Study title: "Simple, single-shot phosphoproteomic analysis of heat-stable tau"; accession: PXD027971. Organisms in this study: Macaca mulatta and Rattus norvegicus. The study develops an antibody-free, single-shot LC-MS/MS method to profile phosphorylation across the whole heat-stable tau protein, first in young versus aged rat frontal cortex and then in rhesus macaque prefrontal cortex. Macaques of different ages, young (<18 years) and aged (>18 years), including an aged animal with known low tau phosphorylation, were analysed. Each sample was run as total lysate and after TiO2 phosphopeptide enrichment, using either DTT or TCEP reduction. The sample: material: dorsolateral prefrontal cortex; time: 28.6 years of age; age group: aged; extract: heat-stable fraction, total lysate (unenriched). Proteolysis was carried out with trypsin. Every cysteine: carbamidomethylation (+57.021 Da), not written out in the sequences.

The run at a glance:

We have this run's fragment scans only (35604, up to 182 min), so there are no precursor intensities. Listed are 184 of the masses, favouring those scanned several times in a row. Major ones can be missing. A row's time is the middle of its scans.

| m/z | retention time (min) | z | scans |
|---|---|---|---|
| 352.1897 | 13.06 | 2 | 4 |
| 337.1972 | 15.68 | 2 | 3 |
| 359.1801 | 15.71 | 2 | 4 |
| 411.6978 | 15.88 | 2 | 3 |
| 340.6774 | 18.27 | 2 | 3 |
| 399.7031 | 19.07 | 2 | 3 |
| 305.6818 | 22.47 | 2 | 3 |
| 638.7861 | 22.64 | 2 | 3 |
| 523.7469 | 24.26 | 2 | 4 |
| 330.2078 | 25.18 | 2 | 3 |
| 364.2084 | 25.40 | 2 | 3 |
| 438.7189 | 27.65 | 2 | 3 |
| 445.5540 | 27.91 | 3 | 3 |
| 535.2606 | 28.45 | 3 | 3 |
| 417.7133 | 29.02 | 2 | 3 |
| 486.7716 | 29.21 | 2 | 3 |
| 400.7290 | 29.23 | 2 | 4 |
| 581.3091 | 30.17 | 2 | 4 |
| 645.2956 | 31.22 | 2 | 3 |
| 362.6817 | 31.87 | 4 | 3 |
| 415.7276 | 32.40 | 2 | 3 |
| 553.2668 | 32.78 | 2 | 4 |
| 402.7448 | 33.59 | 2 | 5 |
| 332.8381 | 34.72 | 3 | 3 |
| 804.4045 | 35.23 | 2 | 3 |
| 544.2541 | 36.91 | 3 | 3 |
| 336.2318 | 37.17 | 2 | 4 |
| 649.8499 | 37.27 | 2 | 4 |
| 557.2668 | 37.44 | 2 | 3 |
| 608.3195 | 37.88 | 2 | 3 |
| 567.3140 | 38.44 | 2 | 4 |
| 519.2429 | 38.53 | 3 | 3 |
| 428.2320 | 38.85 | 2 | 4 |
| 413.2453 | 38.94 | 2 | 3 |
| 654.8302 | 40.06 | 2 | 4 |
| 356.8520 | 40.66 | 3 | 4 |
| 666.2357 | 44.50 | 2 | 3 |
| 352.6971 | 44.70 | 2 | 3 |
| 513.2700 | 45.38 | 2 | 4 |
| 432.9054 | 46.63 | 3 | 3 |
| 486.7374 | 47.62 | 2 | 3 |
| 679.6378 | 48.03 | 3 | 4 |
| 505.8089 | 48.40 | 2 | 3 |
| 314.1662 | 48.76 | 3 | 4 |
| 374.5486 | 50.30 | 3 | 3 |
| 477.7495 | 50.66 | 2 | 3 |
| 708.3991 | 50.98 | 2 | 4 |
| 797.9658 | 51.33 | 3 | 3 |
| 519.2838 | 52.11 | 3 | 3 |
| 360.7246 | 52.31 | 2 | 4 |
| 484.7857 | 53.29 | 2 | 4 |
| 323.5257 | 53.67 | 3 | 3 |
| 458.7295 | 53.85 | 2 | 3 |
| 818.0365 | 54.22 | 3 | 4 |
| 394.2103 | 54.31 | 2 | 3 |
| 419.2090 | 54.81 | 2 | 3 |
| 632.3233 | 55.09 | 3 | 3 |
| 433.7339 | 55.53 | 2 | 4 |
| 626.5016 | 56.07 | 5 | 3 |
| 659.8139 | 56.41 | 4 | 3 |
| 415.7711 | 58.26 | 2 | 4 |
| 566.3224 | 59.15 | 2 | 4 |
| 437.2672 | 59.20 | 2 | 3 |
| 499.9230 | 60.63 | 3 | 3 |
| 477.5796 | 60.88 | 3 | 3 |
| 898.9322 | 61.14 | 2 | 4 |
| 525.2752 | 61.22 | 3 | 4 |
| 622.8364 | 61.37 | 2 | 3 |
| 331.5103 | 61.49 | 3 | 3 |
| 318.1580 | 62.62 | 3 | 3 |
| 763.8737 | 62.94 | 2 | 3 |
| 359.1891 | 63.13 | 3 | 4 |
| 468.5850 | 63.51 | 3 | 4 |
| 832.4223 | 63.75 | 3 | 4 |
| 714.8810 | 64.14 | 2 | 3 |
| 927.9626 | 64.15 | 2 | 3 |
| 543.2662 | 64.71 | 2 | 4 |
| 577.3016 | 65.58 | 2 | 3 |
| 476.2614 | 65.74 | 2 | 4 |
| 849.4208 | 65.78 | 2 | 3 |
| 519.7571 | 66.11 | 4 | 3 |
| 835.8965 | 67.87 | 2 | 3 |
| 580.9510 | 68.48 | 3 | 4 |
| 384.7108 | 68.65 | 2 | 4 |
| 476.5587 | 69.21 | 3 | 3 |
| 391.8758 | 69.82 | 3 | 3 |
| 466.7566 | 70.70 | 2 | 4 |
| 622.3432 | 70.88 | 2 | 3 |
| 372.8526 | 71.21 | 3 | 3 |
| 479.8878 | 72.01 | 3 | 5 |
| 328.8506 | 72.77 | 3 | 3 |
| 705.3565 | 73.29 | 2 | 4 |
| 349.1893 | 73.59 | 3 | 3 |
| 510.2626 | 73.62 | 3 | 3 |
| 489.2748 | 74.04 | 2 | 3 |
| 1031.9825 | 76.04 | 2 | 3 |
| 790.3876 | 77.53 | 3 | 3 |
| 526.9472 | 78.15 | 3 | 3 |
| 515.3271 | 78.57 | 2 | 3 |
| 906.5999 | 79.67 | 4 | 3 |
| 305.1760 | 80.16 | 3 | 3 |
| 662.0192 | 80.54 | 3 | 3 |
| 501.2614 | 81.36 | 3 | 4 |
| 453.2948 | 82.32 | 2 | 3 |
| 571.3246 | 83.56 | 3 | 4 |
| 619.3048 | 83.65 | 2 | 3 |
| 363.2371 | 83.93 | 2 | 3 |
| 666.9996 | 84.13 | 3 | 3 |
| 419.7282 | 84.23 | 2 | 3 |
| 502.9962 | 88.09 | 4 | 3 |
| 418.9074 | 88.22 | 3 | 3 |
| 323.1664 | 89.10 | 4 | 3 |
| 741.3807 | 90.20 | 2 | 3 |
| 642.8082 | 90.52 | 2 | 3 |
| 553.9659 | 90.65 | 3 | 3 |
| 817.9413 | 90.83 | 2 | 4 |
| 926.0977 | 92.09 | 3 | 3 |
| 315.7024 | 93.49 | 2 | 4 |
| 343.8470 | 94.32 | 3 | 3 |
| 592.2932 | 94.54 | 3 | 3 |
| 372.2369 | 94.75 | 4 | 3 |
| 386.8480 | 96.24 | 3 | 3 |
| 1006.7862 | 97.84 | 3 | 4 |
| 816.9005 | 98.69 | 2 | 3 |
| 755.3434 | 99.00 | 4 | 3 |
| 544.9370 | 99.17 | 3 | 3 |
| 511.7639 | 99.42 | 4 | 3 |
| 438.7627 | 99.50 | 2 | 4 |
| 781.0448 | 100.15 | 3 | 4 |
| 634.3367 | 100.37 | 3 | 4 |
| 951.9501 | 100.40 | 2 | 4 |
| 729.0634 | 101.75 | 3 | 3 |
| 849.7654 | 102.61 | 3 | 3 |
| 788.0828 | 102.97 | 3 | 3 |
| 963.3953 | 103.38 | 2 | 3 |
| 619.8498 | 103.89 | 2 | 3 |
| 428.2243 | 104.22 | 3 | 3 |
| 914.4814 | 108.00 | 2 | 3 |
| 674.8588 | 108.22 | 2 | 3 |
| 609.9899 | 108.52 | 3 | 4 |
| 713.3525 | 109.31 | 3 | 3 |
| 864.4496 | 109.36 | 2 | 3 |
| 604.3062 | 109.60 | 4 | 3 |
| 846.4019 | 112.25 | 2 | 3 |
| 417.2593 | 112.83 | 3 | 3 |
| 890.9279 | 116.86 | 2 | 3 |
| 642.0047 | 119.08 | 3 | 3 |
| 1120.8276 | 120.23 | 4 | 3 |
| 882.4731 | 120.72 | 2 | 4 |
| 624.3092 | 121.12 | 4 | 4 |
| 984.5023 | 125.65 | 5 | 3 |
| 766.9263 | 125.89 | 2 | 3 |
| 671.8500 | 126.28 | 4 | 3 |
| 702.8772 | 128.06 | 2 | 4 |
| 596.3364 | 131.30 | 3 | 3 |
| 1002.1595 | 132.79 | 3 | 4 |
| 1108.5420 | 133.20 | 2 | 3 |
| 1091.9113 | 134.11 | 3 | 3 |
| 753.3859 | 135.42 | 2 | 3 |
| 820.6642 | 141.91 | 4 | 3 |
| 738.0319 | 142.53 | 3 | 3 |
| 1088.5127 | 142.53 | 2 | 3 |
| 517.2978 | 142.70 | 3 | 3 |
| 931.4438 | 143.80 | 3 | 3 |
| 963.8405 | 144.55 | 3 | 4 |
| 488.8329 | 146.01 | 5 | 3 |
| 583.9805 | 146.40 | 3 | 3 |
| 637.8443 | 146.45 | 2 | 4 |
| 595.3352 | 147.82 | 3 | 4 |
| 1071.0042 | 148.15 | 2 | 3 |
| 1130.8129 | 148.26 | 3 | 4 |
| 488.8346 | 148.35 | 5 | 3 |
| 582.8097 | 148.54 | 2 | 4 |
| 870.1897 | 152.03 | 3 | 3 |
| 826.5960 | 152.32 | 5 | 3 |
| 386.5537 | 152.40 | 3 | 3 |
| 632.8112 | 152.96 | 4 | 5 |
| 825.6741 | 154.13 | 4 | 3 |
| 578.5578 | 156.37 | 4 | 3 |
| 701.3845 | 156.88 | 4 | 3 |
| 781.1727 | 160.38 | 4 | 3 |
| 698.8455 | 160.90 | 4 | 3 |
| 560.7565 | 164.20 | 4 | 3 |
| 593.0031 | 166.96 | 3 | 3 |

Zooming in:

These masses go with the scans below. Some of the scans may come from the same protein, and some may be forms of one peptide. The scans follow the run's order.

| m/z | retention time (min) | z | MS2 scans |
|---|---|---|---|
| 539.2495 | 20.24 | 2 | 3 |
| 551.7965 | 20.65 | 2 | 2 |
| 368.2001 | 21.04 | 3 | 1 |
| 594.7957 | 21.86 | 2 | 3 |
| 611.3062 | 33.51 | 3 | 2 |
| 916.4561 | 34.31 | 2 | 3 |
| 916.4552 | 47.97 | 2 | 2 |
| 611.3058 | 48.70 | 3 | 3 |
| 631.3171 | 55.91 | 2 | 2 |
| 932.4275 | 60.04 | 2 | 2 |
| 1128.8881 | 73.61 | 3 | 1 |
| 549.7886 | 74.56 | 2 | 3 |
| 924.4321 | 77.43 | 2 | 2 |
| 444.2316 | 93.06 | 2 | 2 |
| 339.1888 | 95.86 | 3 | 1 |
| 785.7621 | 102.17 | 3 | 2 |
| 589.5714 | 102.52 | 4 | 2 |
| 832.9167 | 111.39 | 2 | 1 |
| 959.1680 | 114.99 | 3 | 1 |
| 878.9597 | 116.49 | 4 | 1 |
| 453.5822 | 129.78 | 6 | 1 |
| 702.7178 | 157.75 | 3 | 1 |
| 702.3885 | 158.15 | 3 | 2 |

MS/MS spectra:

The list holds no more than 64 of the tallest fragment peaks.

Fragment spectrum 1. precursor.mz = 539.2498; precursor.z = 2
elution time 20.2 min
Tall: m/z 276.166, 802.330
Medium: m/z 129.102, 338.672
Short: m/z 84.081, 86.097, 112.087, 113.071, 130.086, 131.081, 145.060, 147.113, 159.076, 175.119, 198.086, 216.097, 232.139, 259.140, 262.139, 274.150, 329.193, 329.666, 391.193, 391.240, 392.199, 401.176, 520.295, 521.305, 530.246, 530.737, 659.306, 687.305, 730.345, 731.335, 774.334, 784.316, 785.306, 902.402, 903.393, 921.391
Candidates, best first:
  ASGADERDTR, 0.99
Annotation: imm R-NH3 at 112.087, a2 at 131.081, internal SG at 145.060, b2 at 159.076, y1 at 175.119, b3-H2O at 198.086, b3 at 216.097, y2-NH3 at 259.140, y2 at 276.166, y5-H2O++ at 329.666, y5++ at 338.672, y3 at 391.193, internal DER at 401.176, parent-H2O++ at 530.246, parent-NH3++ at 530.737, y5-NH3 at 659.306, b7 at 687.305, y6-NH3 at 774.334, b8-H2O at 784.316, b8-NH3 at 785.306, b8 at 802.330, y8-NH3 at 902.402

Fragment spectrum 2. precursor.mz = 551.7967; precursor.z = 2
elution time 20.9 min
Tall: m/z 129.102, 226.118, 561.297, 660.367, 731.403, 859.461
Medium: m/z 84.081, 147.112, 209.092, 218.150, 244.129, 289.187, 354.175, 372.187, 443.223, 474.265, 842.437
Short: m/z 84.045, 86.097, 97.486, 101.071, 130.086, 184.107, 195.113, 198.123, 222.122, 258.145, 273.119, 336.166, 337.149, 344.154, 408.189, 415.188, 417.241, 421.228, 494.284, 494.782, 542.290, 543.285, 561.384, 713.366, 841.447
Candidates, best first:
  DKQAVSGQAAK, 0.99
Annotation: imm Q-NH3 at 84.045, imm K-NH3 at 84.081, imm Q at 101.071, y1-H2O at 129.102, y1-NH3 at 130.086, y1 at 147.112, y2 at 218.150, b2-H2O at 226.118, b2 at 244.129, internal AVS at 258.145, internal SGQ at 273.119, y3 at 289.187, internal SGQA at 344.154, b3-H2O at 354.175, b3 at 372.187, y4 at 417.241, y9-H2O++ at 421.228, b4 at 443.223, y5 at 474.265, y10++ at 494.284, b5 at 542.290, parent-NH3++ at 543.285, y6 at 561.297, y7 at 660.367, y8 at 731.403, y9-H2O at 841.447, y9-NH3 at 842.437, y9 at 859.461

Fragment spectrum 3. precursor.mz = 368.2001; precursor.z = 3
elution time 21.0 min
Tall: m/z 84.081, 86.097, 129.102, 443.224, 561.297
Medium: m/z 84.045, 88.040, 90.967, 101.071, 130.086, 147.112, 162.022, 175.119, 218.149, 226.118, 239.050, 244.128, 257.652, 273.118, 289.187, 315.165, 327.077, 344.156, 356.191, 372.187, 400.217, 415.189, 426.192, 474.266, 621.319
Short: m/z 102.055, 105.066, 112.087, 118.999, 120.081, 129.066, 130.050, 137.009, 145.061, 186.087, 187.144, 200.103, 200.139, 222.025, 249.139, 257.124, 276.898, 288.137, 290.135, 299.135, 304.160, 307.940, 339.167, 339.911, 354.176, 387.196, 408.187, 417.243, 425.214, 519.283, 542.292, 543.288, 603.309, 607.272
Same neutral mass as scan 2, in a different charge state and at about the same time. The peaks in common include that scan's b4, b5, y1, y2, y3, y4, y5 and y6.
Candidates, best first:
  DKQAVSGQAAK, 0.99
Annotation: imm Q-NH3 at 84.045, imm K-NH3 at 84.081, a1 at 88.040, imm Q at 101.071, y1-H2O at 129.102, y1-NH3 at 130.086, y1 at 147.112, y2-H2O at 200.139, y2 at 218.149, b2-H2O at 226.118, b2 at 244.128, internal GQA at 257.124, internal SGQ at 273.118, y3 at 289.187, b6++ at 315.165, internal SGQA at 344.156, b3-H2O at 354.176, b3 at 372.187, y4-NH3 at 400.217, y4 at 417.243, b4-H2O at 425.214, b4 at 443.224, y5 at 474.266, b5 at 542.292, y6-H2O at 543.288, y6 at 561.297

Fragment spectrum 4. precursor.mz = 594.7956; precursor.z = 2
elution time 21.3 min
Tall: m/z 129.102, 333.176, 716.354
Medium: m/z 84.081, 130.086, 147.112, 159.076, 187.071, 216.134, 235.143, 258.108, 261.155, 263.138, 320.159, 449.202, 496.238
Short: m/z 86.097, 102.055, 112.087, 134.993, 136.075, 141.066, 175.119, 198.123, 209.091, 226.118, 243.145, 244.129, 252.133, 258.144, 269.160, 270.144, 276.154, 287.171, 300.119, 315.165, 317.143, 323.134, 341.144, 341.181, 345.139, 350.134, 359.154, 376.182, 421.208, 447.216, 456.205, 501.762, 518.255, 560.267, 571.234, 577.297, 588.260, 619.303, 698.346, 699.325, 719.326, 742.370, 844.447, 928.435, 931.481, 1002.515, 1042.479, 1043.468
Candidates, best first:
  GEASKPTAADNK, 0.99
Annotation: imm K-NH3 at 84.081, imm E at 102.055, y1-H2O at 129.102, y1-NH3 at 130.086, y1 at 147.112, a2 at 159.076, b2 at 187.071, internal SK-H2O at 198.123, internal SK at 216.134, y2-H2O at 243.145, y2-NH3 at 244.129, internal PTA-H2O at 252.133, b3 at 258.108, y2 at 261.155, internal ASK-H2O at 269.160, internal PTA at 270.144, internal ASK at 287.171, a4 at 317.143, internal PTAA at 341.181, b4 at 345.139, y3-NH3 at 359.154, y3 at 376.182, y4 at 447.216, b5-NH3 at 456.205, y10++ at 501.762, y5 at 518.255, y6 at 619.303, y7-H2O at 698.346, y7-NH3 at 699.325, y7 at 716.354, b8 at 742.370, y8 at 844.447, b10 at 928.435, y9 at 931.481, y10 at 1002.515, b11 at 1042.479

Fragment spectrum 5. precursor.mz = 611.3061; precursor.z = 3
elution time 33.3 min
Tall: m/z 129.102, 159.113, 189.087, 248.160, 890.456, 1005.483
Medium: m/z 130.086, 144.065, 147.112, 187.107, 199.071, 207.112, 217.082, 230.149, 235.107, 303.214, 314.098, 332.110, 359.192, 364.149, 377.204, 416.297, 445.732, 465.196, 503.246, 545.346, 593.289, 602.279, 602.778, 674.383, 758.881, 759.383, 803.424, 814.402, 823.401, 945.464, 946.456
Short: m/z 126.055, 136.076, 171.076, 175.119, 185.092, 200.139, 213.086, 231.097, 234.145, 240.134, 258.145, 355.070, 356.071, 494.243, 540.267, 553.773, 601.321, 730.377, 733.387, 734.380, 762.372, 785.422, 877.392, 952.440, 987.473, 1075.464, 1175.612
Candidates, best first:
  SVEGPSTTKPDNKEQSK, 0.90
Annotation: y1-H2O at 129.102, y1-NH3 at 130.086, y1 at 147.112, a2 at 159.113, b2 at 187.107, y2 at 234.145, y5-H2O at 601.321, y13++ at 730.377, y6 at 733.387, y14++ at 758.881, y14++ isotope at 759.383, y15-H2O++ at 814.402, y15++ at 823.401, y8 at 945.464

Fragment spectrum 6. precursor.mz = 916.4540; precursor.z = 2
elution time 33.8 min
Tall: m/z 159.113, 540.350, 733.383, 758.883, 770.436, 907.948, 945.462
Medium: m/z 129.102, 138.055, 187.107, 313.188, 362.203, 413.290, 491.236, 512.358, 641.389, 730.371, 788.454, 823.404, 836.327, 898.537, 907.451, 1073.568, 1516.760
The same neutral mass as scan 5, at another charge. The peaks in common include that scan's b2, y6, y8, y13++, y14++ and y15++.
Candidates, best first:
  SVEGPSTTKPDNKEQSK, 0.99
Annotation: y1-H2O at 129.102, a2 at 159.113, b2 at 187.107, y3 at 362.203, y13++ at 730.371, y6 at 733.383, y14++ at 758.883, y15++ at 823.404, parent-H2O++ at 907.451, parent-NH3++ at 907.948, y8 at 945.462, y14 at 1516.760

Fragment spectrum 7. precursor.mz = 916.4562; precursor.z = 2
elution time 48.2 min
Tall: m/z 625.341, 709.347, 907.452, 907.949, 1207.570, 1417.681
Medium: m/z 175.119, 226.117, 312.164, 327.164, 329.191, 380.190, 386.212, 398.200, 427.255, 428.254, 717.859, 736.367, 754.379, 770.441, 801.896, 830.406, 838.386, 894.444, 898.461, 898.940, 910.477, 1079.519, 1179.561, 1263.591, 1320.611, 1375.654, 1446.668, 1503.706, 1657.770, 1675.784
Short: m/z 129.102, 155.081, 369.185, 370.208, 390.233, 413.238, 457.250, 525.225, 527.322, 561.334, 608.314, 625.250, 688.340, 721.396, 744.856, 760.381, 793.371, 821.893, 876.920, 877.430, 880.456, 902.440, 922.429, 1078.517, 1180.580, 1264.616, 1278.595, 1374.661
Candidates, best first:
  ATGPAPGPSGEREPAAGPGR, 0.99
Annotation: b2-H2O at 155.081, y1 at 175.119, internal GPA at 226.117, y3-NH3 at 312.164, b4 at 327.164, y3 at 329.191, y4-NH3 at 369.185, a5 at 370.208, b5-H2O at 380.190, y4 at 386.212, b5 at 398.200, y5 at 457.250, internal PGPSGE at 525.225, y7-NH3 at 608.314, y7 at 625.341, b15++ at 688.340, y15-NH3++ at 709.347, y15++ at 717.859, b9 at 736.367, y16-NH3++ at 744.856, y8 at 754.379, b10 at 793.371, y17++ at 801.896, y18-NH3++ at 821.893, y18++ at 830.406, parent-H2O++ at 907.452, parent-NH3++ at 907.949, y9 at 910.477, b11 at 922.429, b12 at 1078.517, y11-NH3 at 1079.519, a13 at 1179.561, b13 at 1207.570, y13-NH3 at 1263.591, y14-NH3 at 1320.611, b15 at 1375.654, y15-NH3 at 1417.681, b16 at 1446.668, b17 at 1503.706, b19 at 1657.770

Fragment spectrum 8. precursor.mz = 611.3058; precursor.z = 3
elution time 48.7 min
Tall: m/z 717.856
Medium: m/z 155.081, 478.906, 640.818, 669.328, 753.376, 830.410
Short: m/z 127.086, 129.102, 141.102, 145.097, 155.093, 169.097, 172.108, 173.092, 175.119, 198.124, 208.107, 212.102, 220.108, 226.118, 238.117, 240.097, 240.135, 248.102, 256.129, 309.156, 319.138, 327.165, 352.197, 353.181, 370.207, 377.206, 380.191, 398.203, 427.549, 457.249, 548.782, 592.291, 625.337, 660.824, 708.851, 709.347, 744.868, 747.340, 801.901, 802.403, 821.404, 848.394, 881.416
The same neutral mass as scan 7, at another charge and at about the same time. Shared peaks include that scan's b4, b5, y1, y5, y7, y15++, y17++ and y18++.
Candidates, best first:
  ATGPAPGPSGEREPAAGPGR, 0.99
Annotation: internal PA-CO at 141.102, a2 at 145.097, b2-H2O at 155.081, internal PA at 169.097, b2 at 173.092, y1 at 175.119, b3-H2O at 212.102, internal GPA at 226.118, internal TGP-H2O at 238.117, internal PAA at 240.135, internal TGP at 256.129, b4-H2O at 309.156, b4 at 327.165, a5 at 370.207, b5-H2O at 380.191, b5 at 398.203, y5 at 457.249, y11++ at 548.782, y12++ at 592.291, y7 at 625.337, y13++ at 640.818, y14++ at 669.328, y15-H2O++ at 708.851, y15-NH3++ at 709.347, y15++ at 717.856, y16-NH3++ at 744.868, y16++ at 753.376, y17++ at 801.901, y17++ isotope at 802.403, y18-H2O++ at 821.404, y18++ at 830.410

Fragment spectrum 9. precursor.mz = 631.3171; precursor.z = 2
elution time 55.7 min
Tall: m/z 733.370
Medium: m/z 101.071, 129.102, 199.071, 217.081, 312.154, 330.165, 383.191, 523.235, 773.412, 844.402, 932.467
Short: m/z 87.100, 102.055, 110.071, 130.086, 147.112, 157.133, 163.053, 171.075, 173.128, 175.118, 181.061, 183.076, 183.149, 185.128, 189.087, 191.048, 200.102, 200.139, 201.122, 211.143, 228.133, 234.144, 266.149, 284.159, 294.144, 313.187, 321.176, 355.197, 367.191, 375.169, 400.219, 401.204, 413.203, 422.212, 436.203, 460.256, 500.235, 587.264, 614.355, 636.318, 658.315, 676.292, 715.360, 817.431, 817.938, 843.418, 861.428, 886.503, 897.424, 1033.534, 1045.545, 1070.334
Candidates, best first:
  ESLAQPISDSSK, 0.99
Annotation: imm Q at 101.071, a1 at 102.055, y1-H2O at 129.102, y1-NH3 at 130.086, y1 at 147.112, internal LA-CO at 157.133, internal SL-CO at 173.128, internal PI-CO at 183.149, internal LA at 185.128, a2 at 189.087, b2-H2O at 199.071, internal AQ at 200.102, internal SL at 201.122, internal PI at 211.143, b2 at 217.081, y2 at 234.144, b3-H2O at 312.154, internal LAQ at 313.187, y3 at 321.176, b3 at 330.165, y7++ at 367.191, b4-H2O at 383.191, internal SLAQ at 400.219, b4 at 401.204, internal PISD at 413.203, y8-H2O++ at 422.212, y4 at 436.203, internal PISDS at 500.235, y5 at 523.235, internal PISDSS at 587.264, y6 at 636.318, y7-H2O at 715.360, y7 at 733.370, y8-H2O at 843.418, y8-NH3 at 844.402, y8 at 861.428, y9 at 932.467, y10 at 1045.545

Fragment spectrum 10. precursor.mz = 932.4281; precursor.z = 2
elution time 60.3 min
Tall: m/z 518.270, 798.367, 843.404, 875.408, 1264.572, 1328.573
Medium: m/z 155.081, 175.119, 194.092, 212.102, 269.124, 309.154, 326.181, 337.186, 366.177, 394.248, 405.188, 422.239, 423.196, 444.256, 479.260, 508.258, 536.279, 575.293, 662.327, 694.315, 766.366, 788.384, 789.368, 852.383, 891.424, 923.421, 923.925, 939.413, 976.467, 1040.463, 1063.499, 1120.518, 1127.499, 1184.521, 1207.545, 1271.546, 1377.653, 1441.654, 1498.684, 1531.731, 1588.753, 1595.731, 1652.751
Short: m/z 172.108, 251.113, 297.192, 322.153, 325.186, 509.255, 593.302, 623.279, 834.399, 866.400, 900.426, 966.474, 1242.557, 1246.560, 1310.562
Candidates, best first:
  GGPGPGLGSGSTSGTADSVM(ox)R, 0.99
Annotation: internal GP at 155.081, y1 at 175.119, b3-H2O at 194.092, b3 at 212.102, b4-H2O at 251.113, b4 at 269.124, internal GPGP at 309.154, y2 at 322.153, internal GPGL at 325.186, b5 at 366.177, b6-H2O at 405.188, internal PGPGL at 422.239, b6 at 423.196, y4-CH4SO at 444.256, internal PGPGLG at 479.260, y4 at 508.258, b7-H2O at 518.270, b7 at 536.279, b8-H2O at 575.293, b8 at 593.302, y5 at 623.279, b9-H2O at 662.327, y6 at 694.315, y17-CH4SO++ at 766.366, y8-CH4SO at 788.384, y17-H2O++ at 789.368, y17++ at 798.367, y19-CH4SO++ at 843.404, y8 at 852.383, y19-H2O++ at 866.400, y19++ at 875.408, parent-CH4SO++ at 900.426, parent-H2O++ at 923.421, parent-NH3++ at 923.925, y9 at 939.413, y10-CH4SO at 976.467, y10 at 1040.463, y11-CH4SO at 1063.499, y12-CH4SO at 1120.518, y11 at 1127.499, y12 at 1184.521, y13-CH4SO at 1207.545, y14-CH4SO at 1264.572, y13 at 1271.546, y14-H2O at 1310.562, y14 at 1328.573, y15-CH4SO at 1377.653, y15 at 1441.654, y16 at 1498.684, y17-CH4SO at 1531.731, y18-CH4SO at 1588.753, y17 at 1595.731, y18 at 1652.751

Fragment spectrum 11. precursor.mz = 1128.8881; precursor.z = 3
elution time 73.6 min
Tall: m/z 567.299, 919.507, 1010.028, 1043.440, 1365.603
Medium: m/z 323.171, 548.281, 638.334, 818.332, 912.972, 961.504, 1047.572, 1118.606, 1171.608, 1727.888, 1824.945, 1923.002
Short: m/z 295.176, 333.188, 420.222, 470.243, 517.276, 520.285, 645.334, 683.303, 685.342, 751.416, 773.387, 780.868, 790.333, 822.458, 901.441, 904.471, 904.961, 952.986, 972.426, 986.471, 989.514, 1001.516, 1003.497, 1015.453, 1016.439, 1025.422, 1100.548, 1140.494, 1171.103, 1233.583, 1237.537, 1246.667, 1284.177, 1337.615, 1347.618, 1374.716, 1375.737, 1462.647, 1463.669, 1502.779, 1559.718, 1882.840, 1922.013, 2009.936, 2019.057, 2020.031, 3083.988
Candidates, best first:
  YSEATEHPGAPPQPPPPQQQQAQPALAPHSAR isolated at M+1, 0.99
Annotation: internal PPQ at 323.171, y3 at 333.188, internal PPQP at 420.222, y4 at 470.243, internal PPQPP at 517.276, internal PPPQQ at 548.281, y5 at 567.299, y6 at 638.334, internal PPPPQQ at 645.334, b13++ at 683.303, y7 at 751.416, a7 at 790.333, b7 at 818.332, y8 at 822.458, y17-NH3++ at 904.471, y17++ at 912.972, y9 at 919.507, y18-NH3++ at 952.986, y18++ at 961.504, y19-NH3++ at 1001.516, y19++ at 1010.028, a10 at 1015.453, b10-H2O at 1025.422, b10 at 1043.440, y10 at 1047.572, y11 at 1118.606, b11 at 1140.494, y22++ at 1171.103, y22++ isotope at 1171.608, b12 at 1237.537, y12 at 1246.667, a13 at 1337.615, b13 at 1365.603, y13 at 1374.716, b14 at 1462.647, y14 at 1502.779, b15 at 1559.718, y16 at 1727.888, y17 at 1824.945, y18 at 1922.013, y18 isotope at 1923.002, b19 at 2009.936, y19 at 2019.057

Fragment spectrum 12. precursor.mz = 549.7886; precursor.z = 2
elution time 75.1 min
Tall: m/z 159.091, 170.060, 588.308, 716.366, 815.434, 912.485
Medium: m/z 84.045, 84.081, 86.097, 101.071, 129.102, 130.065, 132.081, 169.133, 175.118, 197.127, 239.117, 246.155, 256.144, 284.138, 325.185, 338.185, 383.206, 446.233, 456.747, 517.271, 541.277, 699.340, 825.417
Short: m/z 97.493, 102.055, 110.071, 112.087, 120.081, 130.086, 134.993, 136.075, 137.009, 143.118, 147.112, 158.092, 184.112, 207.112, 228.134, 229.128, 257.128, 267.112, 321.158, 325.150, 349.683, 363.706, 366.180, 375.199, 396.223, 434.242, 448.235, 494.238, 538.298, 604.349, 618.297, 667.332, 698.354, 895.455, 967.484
Candidates, best first:
  WPVQAAAEAR, 0.99
Annotation: imm E-H2O at 84.045, imm Q at 101.071, imm E at 102.055, imm R-NH3 at 112.087, y1-NH3 at 158.092, imm W at 159.091, internal PV-CO at 169.133, y1 at 175.118, internal PV at 197.127, internal VQ at 228.134, y2-NH3 at 229.128, y2 at 246.155, a2 at 256.144, b2 at 284.138, internal PVQ at 325.185, y7-H2O++ at 349.683, y3 at 375.199, b3 at 383.206, internal PVQA at 396.223, y4 at 446.233, y9-NH3++ at 448.235, y9++ at 456.747, b4-NH3 at 494.238, y5 at 517.271, internal PVQAAA at 538.298, parent-NH3++ at 541.277, y6 at 588.308, y7-H2O at 698.354, y7-NH3 at 699.340, y7 at 716.366, y8 at 815.434, y9-NH3 at 895.455, y9 at 912.485

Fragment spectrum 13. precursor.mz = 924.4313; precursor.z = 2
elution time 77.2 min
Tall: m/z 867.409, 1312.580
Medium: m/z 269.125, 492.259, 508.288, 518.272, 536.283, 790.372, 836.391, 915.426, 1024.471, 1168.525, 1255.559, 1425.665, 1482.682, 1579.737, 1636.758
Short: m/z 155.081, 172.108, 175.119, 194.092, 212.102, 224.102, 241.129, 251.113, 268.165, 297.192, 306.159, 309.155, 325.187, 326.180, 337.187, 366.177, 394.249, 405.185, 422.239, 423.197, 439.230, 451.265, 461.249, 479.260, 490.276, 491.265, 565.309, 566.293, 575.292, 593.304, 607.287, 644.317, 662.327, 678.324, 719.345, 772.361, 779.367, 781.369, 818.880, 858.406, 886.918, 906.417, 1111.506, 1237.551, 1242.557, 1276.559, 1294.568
Relative to scan 10, the neutral mass is about 15.99 Da lighter. Shared peaks include that scan's b3, b4, b5, b6, b7, b8 and y1. Shifted by that mass: scan 10's y2 to 306.159, y4 to 492.259, y5 to 607.287, y6 to 678.324, y8 to 836.391.
Candidates, best first:
  GGPGPGLGSGSTSGTADSVMR, 0.99
Annotation: internal GP at 155.081, y1 at 175.119, b3-H2O at 194.092, b3 at 212.102, a4 at 241.129, b4-H2O at 251.113, internal PGL at 268.165, b4 at 269.125, y2 at 306.159, internal GPGP at 309.155, internal GPGL at 325.187, b5 at 366.177, b6-H2O at 405.185, internal PGPGL at 422.239, b6 at 423.197, internal PGPGLG at 479.260, y4 at 492.259, a7 at 508.288, b7-H2O at 518.272, b7 at 536.283, a8 at 565.309, b8-H2O at 575.292, b8 at 593.304, y5 at 607.287, b9-H2O at 662.327, y6 at 678.324, b10-H2O at 719.345, y7 at 779.367, y17-H2O++ at 781.369, y17++ at 790.372, y18++ at 818.880, y8 at 836.391, y19-H2O++ at 858.406, y19++ at 867.409, y20-H2O++ at 886.918, parent-H2O++ at 915.426, y10 at 1024.471, y11 at 1111.506, y12 at 1168.525, y13-H2O at 1237.551, y13 at 1255.559, y14-H2O at 1294.568, y14 at 1312.580, y15 at 1425.665, y16 at 1482.682, y17 at 1579.737, y18 at 1636.758

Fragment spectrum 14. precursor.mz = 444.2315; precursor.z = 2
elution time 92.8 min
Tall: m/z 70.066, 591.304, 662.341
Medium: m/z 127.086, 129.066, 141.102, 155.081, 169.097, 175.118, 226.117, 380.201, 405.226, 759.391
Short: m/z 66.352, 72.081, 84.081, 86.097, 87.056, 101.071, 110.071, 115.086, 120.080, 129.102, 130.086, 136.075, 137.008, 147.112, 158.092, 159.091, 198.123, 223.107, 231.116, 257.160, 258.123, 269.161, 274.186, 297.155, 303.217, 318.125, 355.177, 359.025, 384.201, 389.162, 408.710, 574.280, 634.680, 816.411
Candidates, best first:
  AGPAWMVR, 0.99
Annotation: imm P at 70.066, imm V at 72.081, a2 at 101.071, internal GP-CO at 127.086, b2 at 129.066, internal PA-CO at 141.102, internal GP at 155.081, y1-NH3 at 158.092, imm W at 159.091, internal PA at 169.097, y1 at 175.118, a3 at 198.123, b3 at 226.117, internal MV at 231.116, y2-NH3 at 257.160, internal AW at 258.123, a4 at 269.161, y2 at 274.186, b4 at 297.155, internal WM at 318.125, internal PAW at 355.177, y6++ at 380.201, internal AWM at 389.162, y3 at 405.226, y7++ at 408.710, y4-NH3 at 574.280, y4 at 591.304, y5 at 662.341, y6 at 759.391, y7 at 816.411

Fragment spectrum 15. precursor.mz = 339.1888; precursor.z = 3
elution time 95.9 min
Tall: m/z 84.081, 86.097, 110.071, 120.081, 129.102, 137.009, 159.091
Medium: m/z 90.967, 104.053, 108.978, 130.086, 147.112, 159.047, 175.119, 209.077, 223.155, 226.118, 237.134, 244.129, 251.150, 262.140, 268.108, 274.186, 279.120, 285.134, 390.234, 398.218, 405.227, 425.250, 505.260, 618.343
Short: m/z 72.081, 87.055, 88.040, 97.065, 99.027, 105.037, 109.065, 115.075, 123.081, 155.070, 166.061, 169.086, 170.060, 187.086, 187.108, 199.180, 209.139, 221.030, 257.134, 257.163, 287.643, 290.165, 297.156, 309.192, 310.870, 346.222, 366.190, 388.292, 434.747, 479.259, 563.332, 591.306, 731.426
Compared with scan 14, this peptide measures about 128.10 Da heavier. Recurring here: scan 14's y1, y2, y3 and y4. Shifted by that mass: that scan's b2 to 257.163 (b3 here), b4 to 425.250 (b5 here).
Candidates, best first:
  KAGPAWMVR, 0.99
Annotation: imm V at 72.081, imm K-NH3 at 84.081, imm M at 104.053, b3-H2O++ at 120.081, imm W at 159.091, y1 at 175.119, internal AGP at 226.118, b3 at 257.163, y2 at 274.186, y4-NH3++ at 287.643, internal AGPA at 297.156, y3 at 405.227, b5 at 425.250, y4 at 591.306

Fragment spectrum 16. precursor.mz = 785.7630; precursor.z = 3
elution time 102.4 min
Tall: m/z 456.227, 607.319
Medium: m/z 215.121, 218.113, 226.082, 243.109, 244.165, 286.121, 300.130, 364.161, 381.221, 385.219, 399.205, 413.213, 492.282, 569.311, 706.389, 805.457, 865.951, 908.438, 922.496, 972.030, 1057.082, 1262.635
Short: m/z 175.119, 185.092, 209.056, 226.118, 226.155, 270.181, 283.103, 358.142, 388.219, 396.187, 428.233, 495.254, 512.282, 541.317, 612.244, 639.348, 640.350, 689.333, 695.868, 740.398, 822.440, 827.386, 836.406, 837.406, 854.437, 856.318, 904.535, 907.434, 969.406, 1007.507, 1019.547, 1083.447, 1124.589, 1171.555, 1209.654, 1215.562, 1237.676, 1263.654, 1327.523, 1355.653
Candidates, best first:
  NQGLVISGPVKDQDVVVPEHPK, 0.99
Annotation: b2-NH3 at 226.082, y2-H2O at 226.155, b2 at 243.109, y2 at 244.165, internal GLV at 270.181, b3-NH3 at 283.103, b3 at 300.130, internal PEH at 364.161, y3 at 381.221, a4 at 385.219, b4-NH3 at 396.187, b4 at 413.213, b5-NH3 at 495.254, b5 at 512.282, y5 at 607.319, y12++ at 695.868, y6 at 706.389, y7 at 805.457, y15++ at 822.440, y16++ at 865.951, y17++ at 922.496, y18++ at 972.030, y9 at 1019.547, y20++ at 1057.082, y11 at 1262.635

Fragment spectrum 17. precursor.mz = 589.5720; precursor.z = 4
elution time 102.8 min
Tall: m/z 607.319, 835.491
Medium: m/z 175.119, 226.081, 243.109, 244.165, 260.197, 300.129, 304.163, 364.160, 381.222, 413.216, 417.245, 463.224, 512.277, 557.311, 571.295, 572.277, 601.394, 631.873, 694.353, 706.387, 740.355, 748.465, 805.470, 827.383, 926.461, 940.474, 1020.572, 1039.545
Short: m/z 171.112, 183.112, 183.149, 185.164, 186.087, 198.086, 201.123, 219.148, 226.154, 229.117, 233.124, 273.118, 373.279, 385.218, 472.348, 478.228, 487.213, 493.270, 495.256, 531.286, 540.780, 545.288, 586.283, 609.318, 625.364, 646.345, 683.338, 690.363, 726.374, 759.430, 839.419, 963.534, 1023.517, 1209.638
The same neutral mass as scan 16, in a different charge state and at about the same time. The peaks in common include that scan's b2, b3, b4, b5, y2, y3, y5 and y6.
Candidates, best first:
  NQGLVISGPVKDQDVVVPEHPK, 0.99
Annotation: b2-NH3 at 226.081, y2-H2O at 226.154, b2 at 243.109, y2 at 244.165, b3 at 300.129, y5++ at 304.163, internal PEH at 364.160, y3 at 381.222, a4 at 385.218, b4 at 413.216, internal KDQD at 487.213, b5-NH3 at 495.256, b5 at 512.277, y5 at 607.319, b6 at 625.364, internal PVKDQD at 683.338, y6 at 706.387, b14++ at 726.374

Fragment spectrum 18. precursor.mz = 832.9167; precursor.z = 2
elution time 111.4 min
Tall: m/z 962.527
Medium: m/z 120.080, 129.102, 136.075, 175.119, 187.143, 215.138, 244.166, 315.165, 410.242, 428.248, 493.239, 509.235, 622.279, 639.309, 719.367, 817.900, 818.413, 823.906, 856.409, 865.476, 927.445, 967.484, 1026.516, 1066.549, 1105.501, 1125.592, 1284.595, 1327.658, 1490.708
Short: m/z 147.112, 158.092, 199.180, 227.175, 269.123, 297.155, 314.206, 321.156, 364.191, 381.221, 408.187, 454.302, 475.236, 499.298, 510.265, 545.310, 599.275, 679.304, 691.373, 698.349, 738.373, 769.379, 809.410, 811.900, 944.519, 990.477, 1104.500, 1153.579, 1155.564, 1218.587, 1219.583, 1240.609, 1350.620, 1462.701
Candidates, best first:
  (pyro)-QIREEVASAVSSSYR, 0.99
Annotation: imm Y at 136.075, y1-NH3 at 158.092, y1 at 175.119, y2-NH3 at 321.156, b3-NH3 at 364.191, b3 at 381.221, y3-NH3 at 408.187, b9-H2O++ at 475.236, b4-NH3 at 493.239, b4 at 510.265, y5 at 599.275, b5-NH3 at 622.279, b5 at 639.309, y6 at 698.349, b6 at 738.373, y7 at 769.379, b7 at 809.410, parent-H2O++ at 823.906, y8 at 856.409, y9 at 927.445, b9 at 967.484, y10 at 1026.516, b10 at 1066.549, a11 at 1125.592, b11 at 1153.579, y11 at 1155.564, b12 at 1240.609, y12 at 1284.595, b13 at 1327.658, a14 at 1462.701, b14 at 1490.708

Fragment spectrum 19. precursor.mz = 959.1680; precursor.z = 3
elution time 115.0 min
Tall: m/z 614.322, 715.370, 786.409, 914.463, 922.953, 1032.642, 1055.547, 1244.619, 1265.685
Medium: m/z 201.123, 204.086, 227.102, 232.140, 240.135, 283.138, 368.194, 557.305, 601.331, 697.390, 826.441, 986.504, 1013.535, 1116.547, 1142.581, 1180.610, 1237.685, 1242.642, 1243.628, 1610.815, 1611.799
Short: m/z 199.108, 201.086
Candidates, best first:
  RAEGLGLEQTPLPAAQTQ(deam)VQATGPEVGR, 0.85
Annotation: internal TP at 199.108, internal AE at 201.086, internal PE at 227.102, y2 at 232.140, internal PAA at 240.135, internal PAAQ at 368.194, y5 at 557.305, y6 at 614.322, b7 at 697.390, y7 at 715.370, y8 at 786.409, b8 at 826.441, y9 at 914.463, y10 at 1013.535, b10 at 1055.547, y11 at 1142.581, a12 at 1237.685, y12 at 1243.628, b12 at 1265.685, y16 at 1610.815

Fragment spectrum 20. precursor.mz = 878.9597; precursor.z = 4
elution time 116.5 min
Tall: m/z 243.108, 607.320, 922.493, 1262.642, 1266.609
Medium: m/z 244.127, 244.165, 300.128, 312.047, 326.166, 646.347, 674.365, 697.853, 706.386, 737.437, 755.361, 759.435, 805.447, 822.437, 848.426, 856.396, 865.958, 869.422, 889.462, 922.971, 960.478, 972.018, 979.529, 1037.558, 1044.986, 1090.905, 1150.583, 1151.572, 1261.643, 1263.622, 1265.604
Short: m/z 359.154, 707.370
Candidates, best first:
  NQGSMVSEPVKNQGLVISGPVKDQDVVVPEHPK isolated at M+1, 0.70
  NQGSMVSEPVKN(deam)QGLVISGPVKDQDVVVPEHPK, 0.15
The 1 Da shift has two readings: isotope or deamidation.
Annotation, assuming the first: b2 at 243.108, internal KD at 244.127, y2 at 244.165, b3 at 300.128, y5 at 607.320, y6 at 706.386, y7 at 805.447, y15++ at 822.437, y16++ at 865.958, y17++ at 922.493, y18++ at 972.018, y11 at 1262.642

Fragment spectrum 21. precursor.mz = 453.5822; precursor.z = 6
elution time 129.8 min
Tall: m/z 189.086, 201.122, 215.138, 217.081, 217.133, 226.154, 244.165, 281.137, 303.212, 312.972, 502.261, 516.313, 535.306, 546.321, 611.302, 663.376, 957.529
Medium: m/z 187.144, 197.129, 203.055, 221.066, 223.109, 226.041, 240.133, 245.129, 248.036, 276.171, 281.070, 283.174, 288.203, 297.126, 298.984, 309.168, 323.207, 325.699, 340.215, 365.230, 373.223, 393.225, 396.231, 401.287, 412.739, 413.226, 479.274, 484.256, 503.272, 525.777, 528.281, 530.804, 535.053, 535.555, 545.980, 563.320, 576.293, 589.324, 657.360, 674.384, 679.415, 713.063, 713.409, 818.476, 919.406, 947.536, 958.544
Candidates, best first:
  SLYSEPFKEPPKVEKPSVQSSKPK, 0.90
Annotation: b2 at 201.122, y2-H2O at 226.154, y2 at 244.165, internal PPK at 323.207, internal PFK at 373.223, y9++ at 479.274, internal EPFK at 502.261, y15+++ at 545.980, y5 at 546.321, y6-NH3 at 657.360, y6 at 674.384, internal PPKVEK at 679.415, y19+++ at 713.063, y15++ at 818.476, y9 at 957.529

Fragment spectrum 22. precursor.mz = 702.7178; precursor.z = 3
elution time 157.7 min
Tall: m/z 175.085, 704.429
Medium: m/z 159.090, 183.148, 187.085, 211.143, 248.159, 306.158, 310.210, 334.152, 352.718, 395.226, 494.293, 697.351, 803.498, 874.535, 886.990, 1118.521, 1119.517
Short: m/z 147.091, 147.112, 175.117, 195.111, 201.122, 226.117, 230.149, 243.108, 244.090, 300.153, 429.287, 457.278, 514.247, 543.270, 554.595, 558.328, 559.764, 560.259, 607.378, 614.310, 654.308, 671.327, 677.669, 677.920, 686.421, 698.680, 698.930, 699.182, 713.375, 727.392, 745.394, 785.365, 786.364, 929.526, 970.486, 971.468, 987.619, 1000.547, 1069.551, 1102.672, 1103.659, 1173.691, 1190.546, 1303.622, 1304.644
Candidates, best first:
  FWN(deam)QLDKADIAVPLVFTK, 0.55
  FWNQ(deam)LDKADIAVPLVFTK, 0.20
  FWNQLDKADIAVPLVFTK isolated at M+1, 0.20
Annotation, assuming the first: y1 at 147.112, imm W at 159.090, internal PL-CO at 183.148, internal PL at 211.143, y2-H2O at 230.149, internal N(deam)Q at 244.090, y2 at 248.159, internal ADI at 300.153, a2 at 306.158, internal VPL at 310.210, b2 at 334.152, y6++ at 352.718, y3 at 395.226, internal PLVF at 457.278, y4 at 494.293, internal PLVFT at 558.328, b9++ at 560.259, y5 at 607.378, y6-H2O at 686.421, y6 at 704.429, y7 at 803.498, y8 at 874.535, y16++ at 886.990, y9 at 987.619, b9 at 1119.517, y11 at 1173.691, b11 at 1303.622

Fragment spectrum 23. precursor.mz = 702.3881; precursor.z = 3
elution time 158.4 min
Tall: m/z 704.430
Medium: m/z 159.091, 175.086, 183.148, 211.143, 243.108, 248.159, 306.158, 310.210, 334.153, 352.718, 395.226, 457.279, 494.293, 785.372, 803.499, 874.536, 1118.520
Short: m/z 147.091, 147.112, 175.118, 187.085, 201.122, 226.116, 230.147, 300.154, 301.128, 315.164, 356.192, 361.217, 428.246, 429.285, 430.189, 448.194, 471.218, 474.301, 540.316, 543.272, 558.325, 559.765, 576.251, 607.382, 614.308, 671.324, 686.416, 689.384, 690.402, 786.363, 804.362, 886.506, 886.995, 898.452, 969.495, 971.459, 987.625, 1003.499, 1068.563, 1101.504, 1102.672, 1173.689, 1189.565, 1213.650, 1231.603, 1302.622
Candidates, best first:
  FWNQLDKADIAVPLVFTK, 0.99
Annotation: y1 at 147.112, imm W at 159.091, internal PL-CO at 183.148, internal PL at 211.143, y2-H2O at 230.147, internal NQ at 243.108, y2 at 248.159, internal ADI at 300.154, internal WN at 301.128, a2 at 306.158, internal VPL at 310.210, internal DKA at 315.164, b2 at 334.153, y6++ at 352.718, internal NQL at 356.192, y3 at 395.226, internal LDKA at 428.246, b3-H2O at 430.189, b3 at 448.194, internal PLVF at 457.279, internal NQLD at 471.218, y4 at 494.293, internal PLVFT at 558.325, b9++ at 559.765, b4 at 576.251, y5 at 607.382, b5-H2O at 671.324, y6-H2O at 686.416, y6 at 704.430, y7 at 803.499, b6 at 804.362, y8 at 874.536, y16++ at 886.506, y9 at 987.625, b8 at 1003.499, b9-NH3 at 1101.504, b9 at 1118.520, y11 at 1173.689, b10 at 1231.603

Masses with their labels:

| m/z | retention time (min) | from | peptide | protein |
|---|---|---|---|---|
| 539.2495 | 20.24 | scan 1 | ASGADERDTR | MAP6 |
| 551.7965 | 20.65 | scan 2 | DKQAVSGQAAK | MAP6 |
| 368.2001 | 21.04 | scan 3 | DKQAVSGQAAK | MAP6 |
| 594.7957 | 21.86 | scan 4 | GEASKPTAADNK | MAP6 |
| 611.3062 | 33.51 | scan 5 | SVEGPSTTKPDNKEQSK | MAP6 |
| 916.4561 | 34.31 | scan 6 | SVEGPSTTKPDNKEQSK | MAP6 |
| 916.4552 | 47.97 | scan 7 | ATGPAPGPSGEREPAAGPGR | MAP6 |
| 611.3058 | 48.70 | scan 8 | ATGPAPGPSGEREPAAGPGR | MAP6 |
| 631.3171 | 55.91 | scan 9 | ESLAQPISDSSK | MAP6 |
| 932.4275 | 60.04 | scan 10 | GGPGPGLGSGSTSGTADSVM(ox)R | MAP6 |
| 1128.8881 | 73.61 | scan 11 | YSEATEHPGAPPQPPPPQQQQAQPALAPHSAR isolated at M+1 | MAP6 |
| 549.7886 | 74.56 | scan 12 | WPVQAAAEAR | MAP6 |
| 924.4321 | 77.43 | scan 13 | GGPGPGLGSGSTSGTADSVMR | MAP6 |
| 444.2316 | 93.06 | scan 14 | AGPAWMVR | MAP6 |
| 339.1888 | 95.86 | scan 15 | KAGPAWMVR | MAP6 |
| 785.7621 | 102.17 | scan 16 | NQGLVISGPVKDQDVVVPEHPK | a variant or close relative of MAP6 |
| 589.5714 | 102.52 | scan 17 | NQGLVISGPVKDQDVVVPEHPK | a variant or close relative of MAP6 |
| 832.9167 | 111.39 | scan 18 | (pyro)-QIREEVASAVSSSYR | MAP6 |
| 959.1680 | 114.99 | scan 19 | RAEGLGLEQTPLPAAQTQ(deam)VQATGPEVGR | MAP6 |
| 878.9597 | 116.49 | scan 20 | NQGSMVSEPVKNQGLVISGPVKDQDVVVPEHPK isolated at M+1 (uncertain) | a variant or close relative of MAP6 |
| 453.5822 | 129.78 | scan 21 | SLYSEPFKEPPKVEKPSVQSSKPK | MAP6 |
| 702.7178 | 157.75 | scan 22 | FWN(deam)QLDKADIAVPLVFTK (modification uncertain) | MAP6 |
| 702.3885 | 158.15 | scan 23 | FWNQLDKADIAVPLVFTK | MAP6 |

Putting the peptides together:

- Scans 1, 2, 3, 4, 5, 6, 7, 8, 9, 10, 11, 12, 13, 14, 15, 16, 17, 18, 19, 20, 21, 22 and 23: 17 peptides of Microtubule associated protein 6 (MAP6, A0A5F8AFI8) or of its close relatives.